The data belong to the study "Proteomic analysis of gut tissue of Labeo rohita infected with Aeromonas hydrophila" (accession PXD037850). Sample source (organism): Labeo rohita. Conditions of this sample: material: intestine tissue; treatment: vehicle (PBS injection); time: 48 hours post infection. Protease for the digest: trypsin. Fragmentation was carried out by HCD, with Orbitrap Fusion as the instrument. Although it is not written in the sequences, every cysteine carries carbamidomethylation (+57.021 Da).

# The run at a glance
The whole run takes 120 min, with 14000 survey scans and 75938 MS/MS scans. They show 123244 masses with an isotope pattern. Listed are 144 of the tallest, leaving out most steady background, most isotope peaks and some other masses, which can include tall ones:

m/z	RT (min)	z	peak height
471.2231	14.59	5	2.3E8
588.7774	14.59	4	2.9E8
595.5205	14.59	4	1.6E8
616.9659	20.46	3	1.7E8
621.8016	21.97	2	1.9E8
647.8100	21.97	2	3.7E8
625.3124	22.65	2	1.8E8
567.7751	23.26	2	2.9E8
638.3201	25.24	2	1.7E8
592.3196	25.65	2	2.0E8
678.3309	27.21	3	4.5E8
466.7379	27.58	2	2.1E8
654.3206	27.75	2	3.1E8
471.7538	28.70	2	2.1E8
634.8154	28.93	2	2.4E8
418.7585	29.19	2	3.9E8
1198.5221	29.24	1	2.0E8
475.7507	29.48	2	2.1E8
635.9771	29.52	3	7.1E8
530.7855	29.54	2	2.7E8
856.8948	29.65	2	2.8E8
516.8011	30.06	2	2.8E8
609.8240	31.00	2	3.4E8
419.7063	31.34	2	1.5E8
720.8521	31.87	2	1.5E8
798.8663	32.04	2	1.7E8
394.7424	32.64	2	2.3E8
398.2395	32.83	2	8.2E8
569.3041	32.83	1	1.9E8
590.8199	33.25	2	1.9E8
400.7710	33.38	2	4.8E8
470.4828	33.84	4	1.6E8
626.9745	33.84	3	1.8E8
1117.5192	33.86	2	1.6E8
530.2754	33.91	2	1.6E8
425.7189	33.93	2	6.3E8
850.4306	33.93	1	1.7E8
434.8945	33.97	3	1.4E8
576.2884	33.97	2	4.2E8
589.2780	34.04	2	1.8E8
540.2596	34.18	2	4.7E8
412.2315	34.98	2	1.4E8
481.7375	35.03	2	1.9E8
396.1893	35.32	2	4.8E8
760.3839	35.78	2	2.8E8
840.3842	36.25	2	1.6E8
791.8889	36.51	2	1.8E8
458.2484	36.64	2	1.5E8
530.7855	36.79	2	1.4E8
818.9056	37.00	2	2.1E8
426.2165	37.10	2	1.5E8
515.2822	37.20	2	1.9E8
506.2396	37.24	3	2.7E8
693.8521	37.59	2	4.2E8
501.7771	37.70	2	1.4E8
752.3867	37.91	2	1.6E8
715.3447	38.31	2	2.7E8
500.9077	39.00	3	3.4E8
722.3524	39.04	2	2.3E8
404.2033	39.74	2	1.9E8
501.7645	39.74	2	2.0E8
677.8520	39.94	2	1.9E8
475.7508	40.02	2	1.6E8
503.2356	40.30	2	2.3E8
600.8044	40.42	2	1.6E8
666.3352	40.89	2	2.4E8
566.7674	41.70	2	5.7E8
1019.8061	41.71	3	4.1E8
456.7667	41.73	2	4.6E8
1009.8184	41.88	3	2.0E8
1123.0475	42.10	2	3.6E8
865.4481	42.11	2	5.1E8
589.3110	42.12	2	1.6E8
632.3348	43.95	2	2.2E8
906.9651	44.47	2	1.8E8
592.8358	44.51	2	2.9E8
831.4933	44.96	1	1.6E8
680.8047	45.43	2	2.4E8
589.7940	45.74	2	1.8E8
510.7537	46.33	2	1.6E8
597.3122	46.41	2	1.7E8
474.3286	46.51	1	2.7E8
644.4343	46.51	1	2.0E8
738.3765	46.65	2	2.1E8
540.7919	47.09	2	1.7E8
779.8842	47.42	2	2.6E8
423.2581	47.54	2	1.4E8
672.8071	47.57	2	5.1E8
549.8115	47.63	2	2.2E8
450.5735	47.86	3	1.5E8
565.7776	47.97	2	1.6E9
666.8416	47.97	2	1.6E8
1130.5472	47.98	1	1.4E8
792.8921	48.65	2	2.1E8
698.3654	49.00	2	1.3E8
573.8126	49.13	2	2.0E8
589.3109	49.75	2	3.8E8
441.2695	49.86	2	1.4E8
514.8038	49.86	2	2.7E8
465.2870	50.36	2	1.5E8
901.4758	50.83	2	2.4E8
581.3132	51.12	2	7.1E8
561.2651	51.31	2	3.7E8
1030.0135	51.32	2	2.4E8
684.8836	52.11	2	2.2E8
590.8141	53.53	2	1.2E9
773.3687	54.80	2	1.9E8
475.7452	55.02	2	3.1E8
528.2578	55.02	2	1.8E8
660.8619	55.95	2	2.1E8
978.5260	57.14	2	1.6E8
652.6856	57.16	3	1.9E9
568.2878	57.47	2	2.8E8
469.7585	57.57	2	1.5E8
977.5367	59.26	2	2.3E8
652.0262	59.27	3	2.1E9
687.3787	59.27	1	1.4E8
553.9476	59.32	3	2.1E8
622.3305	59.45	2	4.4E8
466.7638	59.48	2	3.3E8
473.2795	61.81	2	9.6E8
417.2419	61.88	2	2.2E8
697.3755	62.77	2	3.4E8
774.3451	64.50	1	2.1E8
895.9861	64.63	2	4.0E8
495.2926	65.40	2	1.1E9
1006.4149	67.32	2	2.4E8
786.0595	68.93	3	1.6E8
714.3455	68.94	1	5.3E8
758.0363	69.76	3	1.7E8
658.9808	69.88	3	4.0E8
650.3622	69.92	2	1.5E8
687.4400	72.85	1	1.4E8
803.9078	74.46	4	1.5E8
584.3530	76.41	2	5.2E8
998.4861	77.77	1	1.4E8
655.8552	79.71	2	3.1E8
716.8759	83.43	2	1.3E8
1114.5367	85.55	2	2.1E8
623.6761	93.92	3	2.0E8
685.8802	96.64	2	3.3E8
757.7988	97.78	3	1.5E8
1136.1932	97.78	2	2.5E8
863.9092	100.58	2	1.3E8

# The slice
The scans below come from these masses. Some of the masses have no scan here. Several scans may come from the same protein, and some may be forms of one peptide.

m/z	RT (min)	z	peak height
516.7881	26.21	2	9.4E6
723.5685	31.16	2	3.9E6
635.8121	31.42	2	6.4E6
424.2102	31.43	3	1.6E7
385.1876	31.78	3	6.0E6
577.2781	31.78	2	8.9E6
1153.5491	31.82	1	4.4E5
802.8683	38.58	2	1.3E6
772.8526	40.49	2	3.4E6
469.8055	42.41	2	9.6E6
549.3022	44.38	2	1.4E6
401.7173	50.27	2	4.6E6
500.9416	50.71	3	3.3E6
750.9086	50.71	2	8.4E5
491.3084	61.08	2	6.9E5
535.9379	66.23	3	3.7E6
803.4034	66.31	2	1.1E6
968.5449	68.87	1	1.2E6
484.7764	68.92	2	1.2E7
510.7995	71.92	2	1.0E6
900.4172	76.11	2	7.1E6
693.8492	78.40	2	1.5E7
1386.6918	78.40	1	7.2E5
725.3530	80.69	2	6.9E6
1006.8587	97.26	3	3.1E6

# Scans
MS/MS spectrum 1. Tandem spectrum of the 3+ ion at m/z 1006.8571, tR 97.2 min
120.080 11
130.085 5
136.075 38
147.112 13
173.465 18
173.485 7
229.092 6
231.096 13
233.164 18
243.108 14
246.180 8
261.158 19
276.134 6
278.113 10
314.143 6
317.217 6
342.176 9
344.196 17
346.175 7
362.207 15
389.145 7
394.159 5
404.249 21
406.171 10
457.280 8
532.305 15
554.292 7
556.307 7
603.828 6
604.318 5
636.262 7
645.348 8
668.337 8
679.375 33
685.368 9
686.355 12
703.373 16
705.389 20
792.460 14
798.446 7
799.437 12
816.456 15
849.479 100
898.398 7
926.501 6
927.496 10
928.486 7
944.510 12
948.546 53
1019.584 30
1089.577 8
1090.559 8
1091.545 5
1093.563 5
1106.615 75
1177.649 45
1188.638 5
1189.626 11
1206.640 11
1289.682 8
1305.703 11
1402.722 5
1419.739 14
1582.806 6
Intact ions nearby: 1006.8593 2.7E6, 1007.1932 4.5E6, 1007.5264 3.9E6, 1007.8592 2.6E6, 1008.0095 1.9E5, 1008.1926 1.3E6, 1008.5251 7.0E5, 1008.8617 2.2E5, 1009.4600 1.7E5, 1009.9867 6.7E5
Interpretation: FLTINNIQYVTEYNQASAVGLFQSAVK, 99%
Fragment ions: 120.08: immonium F; 130.09: y(1)-NH3; 136.08: immonium Y; 147.11: y(1); 229.09: internal NN; 231.10: internal TE; 233.16: a(2); 243.11: internal NQ; 246.18: y(2); 261.16: b(2); 276.13: internal FQ; 278.11: internal YN; 314.14: internal NQA; 317.22: y(3); 342.18: internal INN; 344.20: b(3)-H2O; 362.21: b(3); 394.16: internal TEY; 404.25: y(4); 406.17: internal YNQ; 457.28: b(4)-H2O; 532.31: y(5); 679.38: y(6); 685.37: b(6)-H2O; 703.37: b(6); 792.46: y(7); 798.45: b(7)-H2O; 799.44: b(7)-NH3; 816.46: b(7); 849.48: y(8); 926.50: b(8)-H2O; 927.50: b(8)-NH3; 944.51: b(8); 948.55: y(9); 1019.58: y(10); 1089.58: b(9)-H2O; 1090.56: b(9)-NH3; 1106.62: y(11); 1177.65: y(12); 1188.64: b(10)-H2O; 1189.63: b(10)-NH3; 1206.64: b(10); 1289.68: b(11)-H2O; 1305.70: y(13); 1402.72: y(14)-NH3; 1419.74: y(14); 1582.81: y(15)

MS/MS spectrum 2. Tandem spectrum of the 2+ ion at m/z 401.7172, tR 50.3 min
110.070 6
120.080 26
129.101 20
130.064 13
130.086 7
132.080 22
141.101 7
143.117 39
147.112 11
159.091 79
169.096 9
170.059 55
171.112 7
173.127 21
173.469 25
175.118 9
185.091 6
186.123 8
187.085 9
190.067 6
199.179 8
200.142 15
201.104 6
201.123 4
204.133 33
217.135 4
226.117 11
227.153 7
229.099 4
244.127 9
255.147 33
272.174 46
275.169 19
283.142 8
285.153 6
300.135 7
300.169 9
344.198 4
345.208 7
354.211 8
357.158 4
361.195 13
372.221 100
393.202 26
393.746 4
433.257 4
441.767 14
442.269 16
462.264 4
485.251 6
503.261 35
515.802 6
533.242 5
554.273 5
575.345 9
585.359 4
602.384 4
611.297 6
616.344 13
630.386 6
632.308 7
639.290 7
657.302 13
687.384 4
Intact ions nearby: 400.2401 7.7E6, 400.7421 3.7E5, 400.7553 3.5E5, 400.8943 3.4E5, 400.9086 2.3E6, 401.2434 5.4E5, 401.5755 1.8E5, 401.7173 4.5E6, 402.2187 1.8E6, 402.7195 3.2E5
Interpretation: WLMPAGK, 99%
Fragment ions: 129.10: y(1)-H2O; 130.09: y(1)-NH3; 141.10: internal PA-CO; 147.11: y(1); 159.09: immonium W; 169.10: internal PA; 186.12: y(2)-H2O; 201.10: internal MP-CO; 204.13: y(2); 226.12: internal PAG; 229.10: internal MP; 272.17: a(2); 275.17: y(3); 300.14: internal MPA; 300.17: b(2); 354.21: y(4)-H2O; 357.16: internal MPAG; 372.22: y(4); 393.20: prec-NH3++; 503.26: y(5); 616.34: y(6)

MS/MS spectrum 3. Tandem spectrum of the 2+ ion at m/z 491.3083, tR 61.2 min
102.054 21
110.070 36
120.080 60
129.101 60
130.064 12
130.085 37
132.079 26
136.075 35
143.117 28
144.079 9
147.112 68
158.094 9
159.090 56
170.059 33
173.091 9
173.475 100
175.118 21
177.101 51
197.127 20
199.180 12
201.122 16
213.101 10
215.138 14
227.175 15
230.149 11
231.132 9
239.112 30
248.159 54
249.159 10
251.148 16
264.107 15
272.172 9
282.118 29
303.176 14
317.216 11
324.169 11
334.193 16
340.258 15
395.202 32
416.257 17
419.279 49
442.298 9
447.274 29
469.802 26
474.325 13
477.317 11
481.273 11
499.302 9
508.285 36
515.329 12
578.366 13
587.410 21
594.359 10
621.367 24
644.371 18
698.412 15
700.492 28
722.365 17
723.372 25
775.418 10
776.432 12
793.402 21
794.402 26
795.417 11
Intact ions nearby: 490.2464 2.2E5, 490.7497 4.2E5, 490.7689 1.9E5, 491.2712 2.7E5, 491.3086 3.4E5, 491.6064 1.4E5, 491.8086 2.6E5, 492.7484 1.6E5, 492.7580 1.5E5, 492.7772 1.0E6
Interpretation: (+43.01)-THLLLITK, 90%
Fragment ions: 110.07: immonium H; 129.10: y(1)-H2O; 130.09: y(1)-NH3; 147.11: y(1); 230.15: y(2)-H2O; 231.13: y(2)-NH3; 248.16: y(2); 264.11: b(2)-H2O; 282.12: b(2); 340.26: internal LLL; 395.20: b(3); 419.28: y(7)++; 474.33: y(4); 477.32: internal HLLL; 508.29: b(4); 587.41: y(5); 621.37: b(5); 700.49: y(6)

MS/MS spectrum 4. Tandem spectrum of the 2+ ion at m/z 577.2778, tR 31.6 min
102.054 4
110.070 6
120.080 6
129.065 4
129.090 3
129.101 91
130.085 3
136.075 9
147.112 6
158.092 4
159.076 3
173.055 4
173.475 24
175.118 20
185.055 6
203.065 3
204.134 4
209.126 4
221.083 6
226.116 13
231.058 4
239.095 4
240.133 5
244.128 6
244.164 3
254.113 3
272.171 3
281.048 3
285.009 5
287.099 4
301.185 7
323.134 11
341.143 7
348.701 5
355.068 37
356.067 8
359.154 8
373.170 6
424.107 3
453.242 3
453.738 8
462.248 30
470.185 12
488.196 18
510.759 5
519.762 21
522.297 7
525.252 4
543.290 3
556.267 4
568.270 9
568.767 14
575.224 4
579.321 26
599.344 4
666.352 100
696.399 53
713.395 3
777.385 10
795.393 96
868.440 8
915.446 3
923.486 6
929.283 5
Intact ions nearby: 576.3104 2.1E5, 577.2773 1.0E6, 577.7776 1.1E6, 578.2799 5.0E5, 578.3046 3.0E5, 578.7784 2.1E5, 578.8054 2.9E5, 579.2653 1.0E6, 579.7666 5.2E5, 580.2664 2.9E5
Interpretation: DDKESGSFIR, 99%
Fragment ions: 102.05: immonium E; 120.08: immonium F; 158.09: y(1)-NH3; 175.12: y(1); 203.07: a(2); 231.06: b(2); 244.13: internal DK; 341.14: b(3)-H2O; 359.15: b(3); 373.17: internal DKE; 453.24: y(8)-H2O++; 453.74: y(8)-NH3++; 462.25: y(8)++; 470.19: b(4)-H2O; 488.20: b(4); 510.76: y(9)-H2O++; 519.76: y(9)++; 522.30: y(4); 568.27: prec-H2O++; 575.22: b(5); 579.32: y(5); 666.35: y(6); 777.39: y(7)-H2O; 795.39: y(7); 923.49: y(8)

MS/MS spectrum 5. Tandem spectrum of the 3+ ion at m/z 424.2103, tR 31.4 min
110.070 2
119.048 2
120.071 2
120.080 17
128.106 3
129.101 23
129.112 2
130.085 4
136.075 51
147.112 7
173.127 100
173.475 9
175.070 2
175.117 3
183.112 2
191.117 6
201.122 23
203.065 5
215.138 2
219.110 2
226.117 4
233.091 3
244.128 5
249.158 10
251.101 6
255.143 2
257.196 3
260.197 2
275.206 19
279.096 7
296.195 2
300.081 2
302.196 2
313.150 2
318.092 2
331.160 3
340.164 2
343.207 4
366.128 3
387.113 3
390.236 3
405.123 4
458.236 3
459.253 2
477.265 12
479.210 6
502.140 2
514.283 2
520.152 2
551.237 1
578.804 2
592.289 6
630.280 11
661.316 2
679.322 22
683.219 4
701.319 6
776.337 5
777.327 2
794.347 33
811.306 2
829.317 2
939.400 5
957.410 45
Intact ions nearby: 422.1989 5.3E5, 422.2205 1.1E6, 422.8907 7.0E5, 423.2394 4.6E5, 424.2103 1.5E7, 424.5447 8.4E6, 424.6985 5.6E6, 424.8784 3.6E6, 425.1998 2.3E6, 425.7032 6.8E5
Interpretation: ISIYDSDSDKK, 99%
Fragment ions: 129.10: y(1)-H2O; 130.09: y(1)-NH3; 136.08: immonium Y; 147.11: y(1); 173.13: a(2); 175.07: internal DS-CO; 183.11: b(2)-H2O; 201.12: b(2); 203.07: internal DS; 244.13: internal DK; 251.10: internal YD-CO; 257.20: y(2)-H2O; 275.21: y(2); 279.10: internal YD; 296.20: b(3)-H2O; 300.08: internal DSD-H2O; 318.09: internal DSD; 331.16: y(6)-H2O++; 340.16: y(6)++; 366.13: internal YDS; 390.24: y(3); 405.12: internal DSDS; 459.25: b(4)-H2O; 477.27: b(4); 479.21: y(8)++; 592.29: b(5); 661.32: b(6)-H2O; 679.32: b(6); 776.34: b(7)-H2O; 777.33: y(7)-NH3; 794.35: b(7); 939.40: y(8)-H2O; 957.41: y(8)

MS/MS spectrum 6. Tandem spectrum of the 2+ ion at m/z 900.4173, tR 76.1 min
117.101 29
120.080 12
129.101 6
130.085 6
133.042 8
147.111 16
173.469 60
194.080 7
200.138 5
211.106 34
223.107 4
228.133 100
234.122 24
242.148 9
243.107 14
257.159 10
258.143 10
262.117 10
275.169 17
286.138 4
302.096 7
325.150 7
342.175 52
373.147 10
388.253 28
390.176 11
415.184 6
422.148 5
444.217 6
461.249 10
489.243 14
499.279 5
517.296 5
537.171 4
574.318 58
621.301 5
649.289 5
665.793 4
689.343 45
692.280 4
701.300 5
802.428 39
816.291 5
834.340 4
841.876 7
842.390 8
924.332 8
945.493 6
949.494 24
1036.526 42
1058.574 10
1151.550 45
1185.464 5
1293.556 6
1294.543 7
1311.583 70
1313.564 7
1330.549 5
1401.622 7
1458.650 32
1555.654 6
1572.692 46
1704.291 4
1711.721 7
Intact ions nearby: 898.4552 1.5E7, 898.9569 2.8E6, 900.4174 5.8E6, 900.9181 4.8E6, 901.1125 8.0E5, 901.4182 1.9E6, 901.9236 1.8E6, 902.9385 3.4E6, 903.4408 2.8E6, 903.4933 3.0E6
Interpretation: VQNFCDSFLDGELQK, 99%
Fragment ions: 120.08: immonium F; 129.10: y(1)-H2O; 130.09: y(1)-NH3; 133.04: immonium C(cam); 147.11: y(1); 200.14: a(2); 211.11: b(2)-NH3; 228.13: b(2); 234.12: internal NF-CO; 242.15: internal LQ; 243.11: internal QN; 257.16: y(2)-H2O; 258.14: y(2)-NH3; 262.12: internal NF; 275.17: y(2); 286.14: internal LDG; 302.10: internal DGE; 325.15: b(3)-NH3; 342.18: b(3); 388.25: y(3); 390.18: internal QNF; 415.18: internal LDGE; 422.15: internal NFC; 461.25: a(4); 489.24: b(4); 517.30: y(4); 537.17: internal NFCD; 574.32: y(5); 689.34: y(6); 802.43: y(7); 841.88: y(14)-H2O++; 949.49: y(8); 1036.53: y(9); 1151.55: y(10); 1311.58: y(11); 1458.65: y(12); 1555.65: y(13)-NH3; 1572.69: y(13)

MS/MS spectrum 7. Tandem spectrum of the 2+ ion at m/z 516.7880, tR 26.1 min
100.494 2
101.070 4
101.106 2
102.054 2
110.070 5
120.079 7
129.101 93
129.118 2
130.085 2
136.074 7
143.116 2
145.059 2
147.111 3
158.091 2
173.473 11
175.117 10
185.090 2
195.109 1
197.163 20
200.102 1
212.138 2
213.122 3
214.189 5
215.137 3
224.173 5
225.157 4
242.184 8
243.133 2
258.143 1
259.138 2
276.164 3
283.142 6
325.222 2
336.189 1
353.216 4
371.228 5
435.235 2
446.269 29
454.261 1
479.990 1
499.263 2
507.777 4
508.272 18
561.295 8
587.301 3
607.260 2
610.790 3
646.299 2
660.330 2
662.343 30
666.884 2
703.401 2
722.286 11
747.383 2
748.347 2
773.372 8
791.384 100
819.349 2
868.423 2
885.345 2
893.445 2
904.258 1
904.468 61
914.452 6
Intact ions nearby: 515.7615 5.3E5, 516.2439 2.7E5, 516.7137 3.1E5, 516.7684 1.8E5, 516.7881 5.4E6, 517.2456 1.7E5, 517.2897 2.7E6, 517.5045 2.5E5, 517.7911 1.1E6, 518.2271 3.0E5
Interpretation: KIETDGLTR, 99%
Fragment ions: 101.11: a(1); 102.05: immonium E; 158.09: y(1)-NH3; 175.12: y(1); 214.19: a(2); 215.14: internal LT; 224.17: b(2)-H2O; 225.16: b(2)-NH3; 242.18: b(2); 243.13: internal IE; 259.14: y(2)-NH3; 276.16: y(2); 353.22: b(3)-H2O; 371.23: b(3); 446.27: y(4); 454.26: b(4)-H2O; 507.78: prec-H2O++; 508.27: prec-NH3++; 561.30: y(5); 587.30: b(5); 662.34: y(6); 773.37: y(7)-H2O; 791.38: y(7); 904.47: y(8)

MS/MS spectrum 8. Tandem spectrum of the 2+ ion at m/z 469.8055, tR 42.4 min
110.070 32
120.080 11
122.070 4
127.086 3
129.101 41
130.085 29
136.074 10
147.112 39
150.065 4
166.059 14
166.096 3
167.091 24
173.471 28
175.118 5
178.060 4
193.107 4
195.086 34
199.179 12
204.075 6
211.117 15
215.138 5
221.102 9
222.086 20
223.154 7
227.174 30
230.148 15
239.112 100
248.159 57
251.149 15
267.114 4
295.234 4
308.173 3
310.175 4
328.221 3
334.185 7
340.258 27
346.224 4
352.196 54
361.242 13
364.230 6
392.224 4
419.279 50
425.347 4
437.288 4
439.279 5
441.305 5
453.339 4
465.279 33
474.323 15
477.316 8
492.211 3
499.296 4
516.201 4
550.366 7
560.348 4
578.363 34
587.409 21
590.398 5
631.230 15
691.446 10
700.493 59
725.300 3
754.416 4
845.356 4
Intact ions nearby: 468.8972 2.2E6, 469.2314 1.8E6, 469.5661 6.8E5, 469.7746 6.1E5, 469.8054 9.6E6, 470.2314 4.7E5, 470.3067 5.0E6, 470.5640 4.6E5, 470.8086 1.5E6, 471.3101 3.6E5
Compared with scan 3, this peptide measures about 43.01 Da lighter. Recurring here: that scan's y(1), y(2), y(4), y(5), y(6) and y(7)++. Moved by the same mass: scan 3's b(2) to 239.11, b(3) to 352.20, b(4) to 465.28, b(5) to 578.36.
Interpretation: THLLLITK, 99%
Fragment ions: 110.07: immonium H; 129.10: y(1)-H2O; 130.09: y(1)-NH3; 147.11: y(1); 199.18: internal LL-CO; 211.12: a(2); 215.14: internal IT; 221.10: b(2)-H2O; 223.15: internal HL-CO; 227.17: internal LL; 230.15: y(2)-H2O; 239.11: b(2); 248.16: y(2); 251.15: internal HL; 328.22: internal LIT; 334.19: b(3)-H2O; 340.26: internal LLL; 346.22: b(6)++; 352.20: b(3); 361.24: y(3); 364.23: internal HLL; 419.28: y(7)++; 441.31: internal LLIT; 453.34: internal LLLI; 465.28: b(4); 474.32: y(4); 477.32: internal HLLL; 550.37: a(5); 560.35: b(5)-H2O; 578.36: b(5); 587.41: y(5); 691.45: b(6); 700.49: y(6)

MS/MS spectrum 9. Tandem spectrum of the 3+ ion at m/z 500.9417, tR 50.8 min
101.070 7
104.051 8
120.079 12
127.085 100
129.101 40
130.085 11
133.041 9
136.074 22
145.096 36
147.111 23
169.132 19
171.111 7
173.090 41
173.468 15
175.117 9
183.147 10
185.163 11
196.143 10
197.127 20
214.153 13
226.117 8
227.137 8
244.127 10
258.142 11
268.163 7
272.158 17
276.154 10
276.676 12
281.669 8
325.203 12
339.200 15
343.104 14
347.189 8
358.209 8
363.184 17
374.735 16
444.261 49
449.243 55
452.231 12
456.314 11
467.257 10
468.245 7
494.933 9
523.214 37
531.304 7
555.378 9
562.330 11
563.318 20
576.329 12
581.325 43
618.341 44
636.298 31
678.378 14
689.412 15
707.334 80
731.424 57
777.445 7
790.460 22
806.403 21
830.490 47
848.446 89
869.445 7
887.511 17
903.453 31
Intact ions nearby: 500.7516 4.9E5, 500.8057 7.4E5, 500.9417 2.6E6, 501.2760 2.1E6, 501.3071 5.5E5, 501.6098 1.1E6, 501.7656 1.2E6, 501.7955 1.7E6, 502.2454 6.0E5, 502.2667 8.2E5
Interpretation: QIDKLPVALCSEK, 99%
Fragment ions: 101.07: a(1); 129.10: y(1)-H2O; 130.09: y(1)-NH3; 133.04: immonium C(cam); 147.11: y(1); 173.09: y(3)-H2O++; 214.15: a(2); 258.14: y(2)-H2O; 268.16: internal PVA; 276.15: y(2); 339.20: b(6)-H2O++; 363.18: y(3); 452.23: y(8)++; 467.26: b(4)-H2O; 468.25: b(4)-NH3; 494.93: prec-H2O+++; 523.21: y(4); 581.33: b(5)-NH3; 636.30: y(5); 678.38: b(6)-NH3; 707.33: y(6); 777.45: b(7)-NH3; 806.40: y(7); 903.45: y(8)
Probably mixed in: TAVLSALAEK (2+, m/z 501.80): 272.16: b(3); 347.19: y(3); 618.34: y(6); 731.42: y(7); 830.49: y(8)

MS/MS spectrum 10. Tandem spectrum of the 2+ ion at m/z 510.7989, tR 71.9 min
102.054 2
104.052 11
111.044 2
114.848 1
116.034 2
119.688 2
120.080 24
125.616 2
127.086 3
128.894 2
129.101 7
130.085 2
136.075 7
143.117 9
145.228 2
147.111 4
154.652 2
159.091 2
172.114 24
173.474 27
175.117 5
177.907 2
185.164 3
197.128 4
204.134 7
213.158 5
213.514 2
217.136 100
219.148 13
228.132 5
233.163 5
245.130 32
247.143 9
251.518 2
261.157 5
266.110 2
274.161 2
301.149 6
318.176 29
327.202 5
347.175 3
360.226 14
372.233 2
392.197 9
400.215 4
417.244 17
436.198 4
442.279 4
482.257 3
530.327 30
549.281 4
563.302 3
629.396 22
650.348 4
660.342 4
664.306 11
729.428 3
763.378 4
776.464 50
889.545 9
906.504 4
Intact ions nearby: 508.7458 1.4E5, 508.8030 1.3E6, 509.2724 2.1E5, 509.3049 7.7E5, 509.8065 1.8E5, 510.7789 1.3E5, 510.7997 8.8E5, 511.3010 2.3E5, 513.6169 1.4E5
Interpretation: MLFVLVNGK, 99%
Fragment ions: 104.05: immonium M; 120.08: immonium F; 129.10: y(1)-H2O; 130.09: y(1)-NH3; 147.11: y(1); 185.16: internal VL-CO; 204.13: y(2); 213.16: internal VL; 217.14: a(2); 219.15: internal FV-CO; 233.16: internal LF-CO; 245.13: b(2); 247.14: internal FV; 261.16: internal LF; 301.15: y(3)-NH3; 318.18: y(3); 327.20: internal LVN; 360.23: internal LFV; 392.20: b(3); 400.22: y(4)-NH3; 417.24: y(4); 530.33: y(5); 629.40: y(6); 776.46: y(7); 889.55: y(8)
Probably mixed in: VPVADVSVVDLTCR (3+, m/z 510.60): 175.12: y(1); 197.13: b(2); 436.20: y(3); 482.26: b(5); 549.28: y(4); 664.31: y(5); 763.38: y(6)

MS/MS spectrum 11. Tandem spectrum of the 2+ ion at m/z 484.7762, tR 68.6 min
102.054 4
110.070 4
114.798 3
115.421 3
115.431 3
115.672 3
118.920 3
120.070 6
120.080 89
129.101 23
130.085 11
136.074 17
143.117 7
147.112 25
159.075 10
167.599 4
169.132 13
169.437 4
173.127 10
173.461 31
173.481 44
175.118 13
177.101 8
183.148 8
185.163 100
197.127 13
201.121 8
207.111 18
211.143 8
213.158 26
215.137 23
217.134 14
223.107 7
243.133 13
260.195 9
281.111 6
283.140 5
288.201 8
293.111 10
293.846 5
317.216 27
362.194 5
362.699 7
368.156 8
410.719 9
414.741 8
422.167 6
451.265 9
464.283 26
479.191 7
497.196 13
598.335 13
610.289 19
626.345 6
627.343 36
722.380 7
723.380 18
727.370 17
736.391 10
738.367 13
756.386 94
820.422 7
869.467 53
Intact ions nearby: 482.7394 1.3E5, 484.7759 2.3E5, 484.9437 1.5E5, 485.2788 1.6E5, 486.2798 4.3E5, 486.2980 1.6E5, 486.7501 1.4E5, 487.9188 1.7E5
Interpretation: VLEYFGLK, 99%
Fragment ions: 102.05: immonium E; 120.08: immonium F; 129.10: y(1)-H2O; 130.09: y(1)-NH3; 136.07: immonium Y; 147.11: y(1); 185.16: a(2); 213.16: b(2); 215.14: internal LE-CO; 243.13: internal LE; 260.20: y(2); 293.11: internal EY; 317.22: y(3); 368.16: internal YFG; 464.28: y(4); 497.20: internal EYFG; 627.34: y(5); 756.39: y(6); 869.47: y(7)

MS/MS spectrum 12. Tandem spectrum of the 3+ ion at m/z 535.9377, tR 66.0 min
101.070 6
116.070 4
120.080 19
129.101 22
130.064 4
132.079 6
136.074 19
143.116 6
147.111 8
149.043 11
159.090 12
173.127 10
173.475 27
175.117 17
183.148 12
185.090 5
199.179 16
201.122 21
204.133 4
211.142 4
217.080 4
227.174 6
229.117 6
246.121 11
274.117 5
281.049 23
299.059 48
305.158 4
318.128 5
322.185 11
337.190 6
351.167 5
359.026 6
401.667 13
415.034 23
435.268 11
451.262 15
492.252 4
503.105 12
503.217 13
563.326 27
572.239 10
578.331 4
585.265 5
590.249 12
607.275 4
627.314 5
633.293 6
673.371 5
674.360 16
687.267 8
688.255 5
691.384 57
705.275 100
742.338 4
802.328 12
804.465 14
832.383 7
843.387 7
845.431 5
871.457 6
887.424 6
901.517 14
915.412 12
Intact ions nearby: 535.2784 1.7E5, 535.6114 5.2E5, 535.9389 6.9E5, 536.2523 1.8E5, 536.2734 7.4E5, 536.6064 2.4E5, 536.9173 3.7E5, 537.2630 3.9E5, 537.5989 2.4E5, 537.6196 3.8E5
Interpretation: RGSSDSDPLQQLFR, 99%
Fragment ions: 101.07: immonium Q; 120.08: immonium F; 175.12: y(1); 183.15: internal PL-CO; 211.14: internal PL; 305.16: y(2)-NH3; 322.19: y(2); 401.67: b(8)++; 435.27: y(3); 451.26: y(7)++; 503.22: b(5); 563.33: y(4); 572.24: b(6)-H2O; 590.25: b(6); 674.36: y(5)-NH3; 687.27: b(7)-H2O; 688.26: b(7)-NH3; 691.38: y(5); 705.28: b(7); 802.33: b(8); 804.47: y(6); 901.52: y(7); 915.41: b(9)

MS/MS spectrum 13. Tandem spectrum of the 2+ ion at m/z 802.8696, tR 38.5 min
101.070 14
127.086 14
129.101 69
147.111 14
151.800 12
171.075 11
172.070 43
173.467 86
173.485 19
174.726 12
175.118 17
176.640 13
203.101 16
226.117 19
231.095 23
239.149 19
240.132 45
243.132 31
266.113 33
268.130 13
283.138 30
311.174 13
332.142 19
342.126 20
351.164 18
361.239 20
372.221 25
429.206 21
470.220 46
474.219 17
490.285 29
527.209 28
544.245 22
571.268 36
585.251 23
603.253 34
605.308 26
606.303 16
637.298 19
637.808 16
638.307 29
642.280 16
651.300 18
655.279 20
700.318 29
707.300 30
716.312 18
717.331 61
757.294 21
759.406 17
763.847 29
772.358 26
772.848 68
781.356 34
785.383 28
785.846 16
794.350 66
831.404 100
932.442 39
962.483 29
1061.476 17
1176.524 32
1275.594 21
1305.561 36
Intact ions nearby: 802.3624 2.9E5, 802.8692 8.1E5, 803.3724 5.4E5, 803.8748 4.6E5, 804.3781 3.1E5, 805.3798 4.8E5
Interpretation: (+43.01)-QKEDETPEDKTEL, 75%; QK(+43.01)EDETPEDKTEL, 10%
Fragment ions (best match): 101.07: immonium Q; 172.07: b(1); 243.13: y(2)-H2O; 283.14: b(2)-NH3; 342.13: internal PED; 429.21: b(3); 470.22: internal PEDK; 474.22: internal EDKT; 490.29: y(4); 527.21: b(4)-NH3; 571.27: internal PEDKT; 605.31: y(5); 717.33: y(12)++; 757.29: b(6)-NH3; 794.35: prec-NH3++; 831.40: y(7); 932.44: y(8); 1061.48: y(9); 1176.52: y(10); 1305.56: y(11)

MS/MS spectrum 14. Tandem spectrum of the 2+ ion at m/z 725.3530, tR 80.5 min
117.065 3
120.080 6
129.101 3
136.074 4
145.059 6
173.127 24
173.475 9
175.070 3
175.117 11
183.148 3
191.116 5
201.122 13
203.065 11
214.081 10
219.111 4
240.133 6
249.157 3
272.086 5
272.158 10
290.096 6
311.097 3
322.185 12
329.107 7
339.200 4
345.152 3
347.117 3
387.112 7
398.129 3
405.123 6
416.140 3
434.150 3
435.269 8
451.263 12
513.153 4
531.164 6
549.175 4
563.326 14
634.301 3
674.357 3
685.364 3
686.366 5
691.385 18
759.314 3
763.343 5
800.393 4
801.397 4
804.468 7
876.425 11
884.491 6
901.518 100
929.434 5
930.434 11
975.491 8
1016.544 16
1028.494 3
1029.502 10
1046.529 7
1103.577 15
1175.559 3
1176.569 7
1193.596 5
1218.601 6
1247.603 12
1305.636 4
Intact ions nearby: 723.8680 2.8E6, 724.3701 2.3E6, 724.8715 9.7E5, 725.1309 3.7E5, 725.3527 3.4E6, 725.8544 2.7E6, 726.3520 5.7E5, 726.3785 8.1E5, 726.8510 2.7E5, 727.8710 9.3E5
Compared with scan 12, this peptide measures about 156.10 Da lighter. The peaks in common include that scan's y(1), y(2), y(3), y(4), y(5), y(6), y(7) and y(7)++. Shifted by that mass: that scan's b(5) to 347.12 (b(4) here), b(6) to 434.15 (b(5) here), b(7) to 549.18 (b(6) here), b(9) to 759.31 (b(8) here).
Interpretation: GSSDSDPLQQLFR, 99%
Fragment ions: 117.07: a(2); 120.08: immonium F; 145.06: b(2); 175.07: internal SS; 175.12: y(1); 203.07: internal SD; 214.08: b(3)-H2O; 272.09: internal SSD-H2O; 290.10: internal SSD; 322.19: y(2); 329.11: b(4)-H2O; 339.20: internal PLQ; 347.12: b(4); 405.12: internal SDSD; 416.14: b(5)-H2O; 434.15: b(5); 435.27: y(3); 451.26: y(7)++; 531.16: b(6)-H2O; 549.18: b(6); 563.33: y(4); 674.36: y(5)-NH3; 691.39: y(5); 759.31: b(8); 804.47: y(6); 884.49: y(7)-NH3; 901.52: y(7); 1016.54: y(8); 1103.58: y(9); 1218.60: y(10); 1305.64: y(11)
Probably mixed in: TVAFVEDLAYYR (2+, m/z 723.87): 201.12: b(2); 272.16: b(3); 685.36: y(5); 800.39: y(6); 929.43: y(7); 1028.49: y(8); 1175.56: y(9)

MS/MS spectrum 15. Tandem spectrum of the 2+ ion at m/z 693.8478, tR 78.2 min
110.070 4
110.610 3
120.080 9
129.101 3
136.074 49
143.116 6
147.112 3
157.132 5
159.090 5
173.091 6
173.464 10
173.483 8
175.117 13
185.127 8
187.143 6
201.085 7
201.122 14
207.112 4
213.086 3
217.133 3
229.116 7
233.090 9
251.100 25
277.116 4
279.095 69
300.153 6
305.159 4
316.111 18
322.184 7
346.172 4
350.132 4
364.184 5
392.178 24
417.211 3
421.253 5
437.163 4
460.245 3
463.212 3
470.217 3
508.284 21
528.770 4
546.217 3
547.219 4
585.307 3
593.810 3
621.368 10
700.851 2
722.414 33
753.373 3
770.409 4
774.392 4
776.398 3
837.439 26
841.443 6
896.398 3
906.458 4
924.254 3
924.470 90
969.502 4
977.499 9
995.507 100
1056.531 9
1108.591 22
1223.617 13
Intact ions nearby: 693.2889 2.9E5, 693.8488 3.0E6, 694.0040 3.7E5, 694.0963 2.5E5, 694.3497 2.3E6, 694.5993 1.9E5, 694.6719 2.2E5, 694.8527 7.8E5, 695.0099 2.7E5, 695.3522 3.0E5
Interpretation: YDIASDTISVFR, 99%
Fragment ions: 120.08: immonium F; 136.07: immonium Y; 157.13: internal IA-CO; 175.12: y(1); 185.13: internal IA; 201.12: internal IS; 229.12: internal DI; 251.10: a(2); 279.10: b(2); 300.15: internal DIA; 305.16: y(2)-NH3; 322.18: y(2); 364.18: a(3); 392.18: b(3); 421.25: y(3); 463.21: b(4); 508.28: y(4); 621.37: y(5); 722.41: y(6); 837.44: y(7); 906.46: y(8)-H2O; 924.47: y(8); 977.50: y(9)-H2O; 995.51: y(9); 1108.59: y(10); 1223.62: y(11)

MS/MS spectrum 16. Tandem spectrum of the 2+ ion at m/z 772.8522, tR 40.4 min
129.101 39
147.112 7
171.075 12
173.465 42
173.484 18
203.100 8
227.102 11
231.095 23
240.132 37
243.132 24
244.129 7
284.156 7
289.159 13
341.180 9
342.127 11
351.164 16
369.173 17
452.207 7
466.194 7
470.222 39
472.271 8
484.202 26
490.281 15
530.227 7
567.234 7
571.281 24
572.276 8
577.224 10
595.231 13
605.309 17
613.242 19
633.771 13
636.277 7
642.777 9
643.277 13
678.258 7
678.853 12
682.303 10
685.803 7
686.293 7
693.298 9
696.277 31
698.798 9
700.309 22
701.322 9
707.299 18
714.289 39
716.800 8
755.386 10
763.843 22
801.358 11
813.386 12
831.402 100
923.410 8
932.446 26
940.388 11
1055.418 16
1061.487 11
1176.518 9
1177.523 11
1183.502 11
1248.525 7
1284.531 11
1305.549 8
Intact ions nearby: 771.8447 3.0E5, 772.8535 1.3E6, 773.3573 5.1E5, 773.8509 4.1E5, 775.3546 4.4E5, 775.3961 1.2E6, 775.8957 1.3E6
Interpretation: (-17.03)-QKEDETPEDKTEL, 99%
Fragment ions: 203.10: internal ET-CO; 227.10: internal PE; 231.10: internal ET; 240.13: b(2); 243.13: y(2)-H2O; 244.13: internal DK; 341.18: a(3); 342.13: internal PED; 351.16: b(3)-H2O; 369.17: b(3); 466.19: b(4)-H2O; 470.22: internal PEDK; 472.27: y(4)-H2O; 484.20: b(4); 490.28: y(4); 595.23: b(5)-H2O; 605.31: y(5); 613.24: b(5); 633.77: b(11)-H2O++; 642.78: b(11)++; 643.28: b(11)++ 13C; 686.29: a(6); 696.28: b(6)-H2O; 700.31: internal PEDKTE; 707.30: b(12)++; 714.29: b(6); 763.84: prec-H2O++; 813.39: y(7)-H2O; 831.40: y(7); 932.45: y(8); 940.39: b(8); 1061.49: y(9); 1176.52: y(10); 1177.52: y(10) 13C; 1183.50: b(10); 1305.55: y(11)

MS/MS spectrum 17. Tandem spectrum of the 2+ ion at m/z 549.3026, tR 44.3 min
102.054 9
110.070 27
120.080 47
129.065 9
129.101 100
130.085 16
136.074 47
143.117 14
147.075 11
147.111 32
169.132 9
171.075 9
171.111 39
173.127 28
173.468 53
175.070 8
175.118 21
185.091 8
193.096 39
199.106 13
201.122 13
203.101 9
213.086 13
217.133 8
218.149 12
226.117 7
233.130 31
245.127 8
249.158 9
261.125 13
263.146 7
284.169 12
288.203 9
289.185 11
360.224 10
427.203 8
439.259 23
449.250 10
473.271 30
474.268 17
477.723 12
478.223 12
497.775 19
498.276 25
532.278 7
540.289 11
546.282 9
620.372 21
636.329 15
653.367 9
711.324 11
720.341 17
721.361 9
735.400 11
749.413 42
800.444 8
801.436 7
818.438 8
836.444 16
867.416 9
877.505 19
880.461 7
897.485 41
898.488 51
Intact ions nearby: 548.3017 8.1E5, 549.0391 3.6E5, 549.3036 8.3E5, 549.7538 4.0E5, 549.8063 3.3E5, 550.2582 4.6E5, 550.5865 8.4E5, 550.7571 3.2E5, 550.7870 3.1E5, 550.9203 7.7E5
Interpretation: GYKEFLAAAK, 99%
Fragment ions: 102.05: immonium E; 120.08: immonium F; 129.10: y(1)-H2O; 130.09: y(1)-NH3; 136.07: immonium Y; 147.11: y(1); 193.10: a(2); 201.12: y(2)-NH3; 218.15: y(2); 289.19: y(3); 360.22: y(4); 439.26: y(8)++; 478.22: b(4); 540.29: prec-H2O++; 620.37: y(6); 721.36: b(6)-NH3; 749.41: y(7); 877.51: y(8); 880.46: b(8)

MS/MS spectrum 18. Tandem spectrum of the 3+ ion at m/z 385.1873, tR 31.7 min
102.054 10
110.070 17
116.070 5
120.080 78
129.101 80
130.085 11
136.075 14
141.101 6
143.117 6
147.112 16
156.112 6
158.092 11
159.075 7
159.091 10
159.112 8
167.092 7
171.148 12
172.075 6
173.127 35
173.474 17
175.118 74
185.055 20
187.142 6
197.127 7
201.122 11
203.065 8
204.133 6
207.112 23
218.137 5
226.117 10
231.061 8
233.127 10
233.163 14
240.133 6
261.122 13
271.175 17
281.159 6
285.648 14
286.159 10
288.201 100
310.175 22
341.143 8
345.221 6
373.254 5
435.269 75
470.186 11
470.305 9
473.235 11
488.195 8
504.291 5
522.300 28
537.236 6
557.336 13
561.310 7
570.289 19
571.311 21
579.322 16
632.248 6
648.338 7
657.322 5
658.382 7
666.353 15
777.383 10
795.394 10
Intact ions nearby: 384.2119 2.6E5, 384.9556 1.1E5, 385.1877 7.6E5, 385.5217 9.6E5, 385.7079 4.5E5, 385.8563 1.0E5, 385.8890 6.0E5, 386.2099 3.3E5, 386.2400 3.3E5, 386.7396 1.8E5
Same neutral mass as scan 4, in a different charge state and at about the same time. The peaks in common include scan 4's b(2), b(4), y(1), y(4), y(5), y(6) and y(7).
Interpretation: DDKESGSFIR, 99%
Fragment ions: 102.05: immonium E; 120.08: immonium F; 158.09: y(1)-NH3; 175.12: y(1); 203.07: a(2); 218.14: y(3)++; 231.06: b(2); 271.18: y(2)-NH3; 281.16: y(5)-H2O++; 288.20: y(2); 341.14: b(3)-H2O; 435.27: y(3); 470.19: b(4)-H2O; 488.20: b(4); 504.29: y(4)-H2O; 522.30: y(4); 561.31: y(5)-H2O; 579.32: y(5); 632.25: b(6); 648.34: y(6)-H2O; 666.35: y(6); 777.38: y(7)-H2O; 795.39: y(7)

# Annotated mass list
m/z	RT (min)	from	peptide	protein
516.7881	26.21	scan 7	KIETDGLTR	Endoplasmic reticulum resident protein 27 (A0ABQ8MJW8)
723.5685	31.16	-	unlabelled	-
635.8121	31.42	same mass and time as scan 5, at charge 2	ISIYDSDSDKK	Endoplasmic reticulum resident protein 27 (A0ABQ8MJW8)
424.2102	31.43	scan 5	ISIYDSDSDKK	Endoplasmic reticulum resident protein 27 (A0ABQ8MJW8)
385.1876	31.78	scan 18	DDKESGSFIR	Endoplasmic reticulum resident protein 27 (A0ABQ8MJW8)
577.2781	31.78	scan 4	DDKESGSFIR	Endoplasmic reticulum resident protein 27 (A0ABQ8MJW8)
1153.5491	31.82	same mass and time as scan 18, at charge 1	DDKESGSFIR	Endoplasmic reticulum resident protein 27 (A0ABQ8MJW8)
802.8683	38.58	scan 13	(+43.01)-QKEDETPEDKTEL (site uncertain)	Endoplasmic reticulum resident protein 27 (A0ABQ8MJW8)
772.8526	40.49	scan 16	(-17.03)-QKEDETPEDKTEL	Endoplasmic reticulum resident protein 27 (A0ABQ8MJW8)
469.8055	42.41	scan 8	THLLLITK	Endoplasmic reticulum resident protein 27 (A0ABQ8MJW8)
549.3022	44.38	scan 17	GYKEFLAAAK	Endoplasmic reticulum resident protein 27 (A0ABQ8MJW8)
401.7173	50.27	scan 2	WLMPAGK	Endoplasmic reticulum resident protein 27 (A0ABQ8MJW8)
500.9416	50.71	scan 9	QIDKLPVALCSEK	Endoplasmic reticulum resident protein 27 (A0ABQ8MJW8)
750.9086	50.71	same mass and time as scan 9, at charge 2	QIDKLPVALCSEK	Endoplasmic reticulum resident protein 27 (A0ABQ8MJW8)
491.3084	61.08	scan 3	(+43.01)-THLLLITK	Endoplasmic reticulum resident protein 27 (A0ABQ8MJW8)
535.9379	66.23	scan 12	RGSSDSDPLQQLFR	Endoplasmic reticulum resident protein 27 (A0ABQ8MJW8)
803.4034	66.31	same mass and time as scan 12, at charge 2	RGSSDSDPLQQLFR	Endoplasmic reticulum resident protein 27 (A0ABQ8MJW8)
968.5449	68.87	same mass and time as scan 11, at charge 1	VLEYFGLK	Endoplasmic reticulum resident protein 27 (A0ABQ8MJW8)
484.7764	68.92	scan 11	VLEYFGLK	Endoplasmic reticulum resident protein 27 (A0ABQ8MJW8)
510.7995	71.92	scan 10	MLFVLVNGK	Endoplasmic reticulum resident protein 27 (A0ABQ8MJW8)
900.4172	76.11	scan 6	VQNFCDSFLDGELQK	Endoplasmic reticulum resident protein 27 (A0ABQ8MJW8)
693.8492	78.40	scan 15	YDIASDTISVFR	Endoplasmic reticulum resident protein 27 (A0ABQ8MJW8)
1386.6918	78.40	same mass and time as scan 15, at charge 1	YDIASDTISVFR	Endoplasmic reticulum resident protein 27 (A0ABQ8MJW8)
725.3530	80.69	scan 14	GSSDSDPLQQLFR	Endoplasmic reticulum resident protein 27 (A0ABQ8MJW8)
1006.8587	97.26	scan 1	FLTINNIQYVTEYNQASAVGLFQSAVK	Endoplasmic reticulum resident protein 27 (A0ABQ8MJW8)

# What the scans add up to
- Scans 1, 2, 3, 4, 5, 6, 7, 8, 9, 10, 11, 12, 13, 14, 15, 16, 17 and 18: 15 peptides of Endoplasmic reticulum resident protein 27 (H4Q32_011624, A0ABQ8MJW8). These scans cover residues 137-146, 254-276, 282-293, 327-384, 394-402, 409-416, 423-440 and 446-473 of its 473 residues.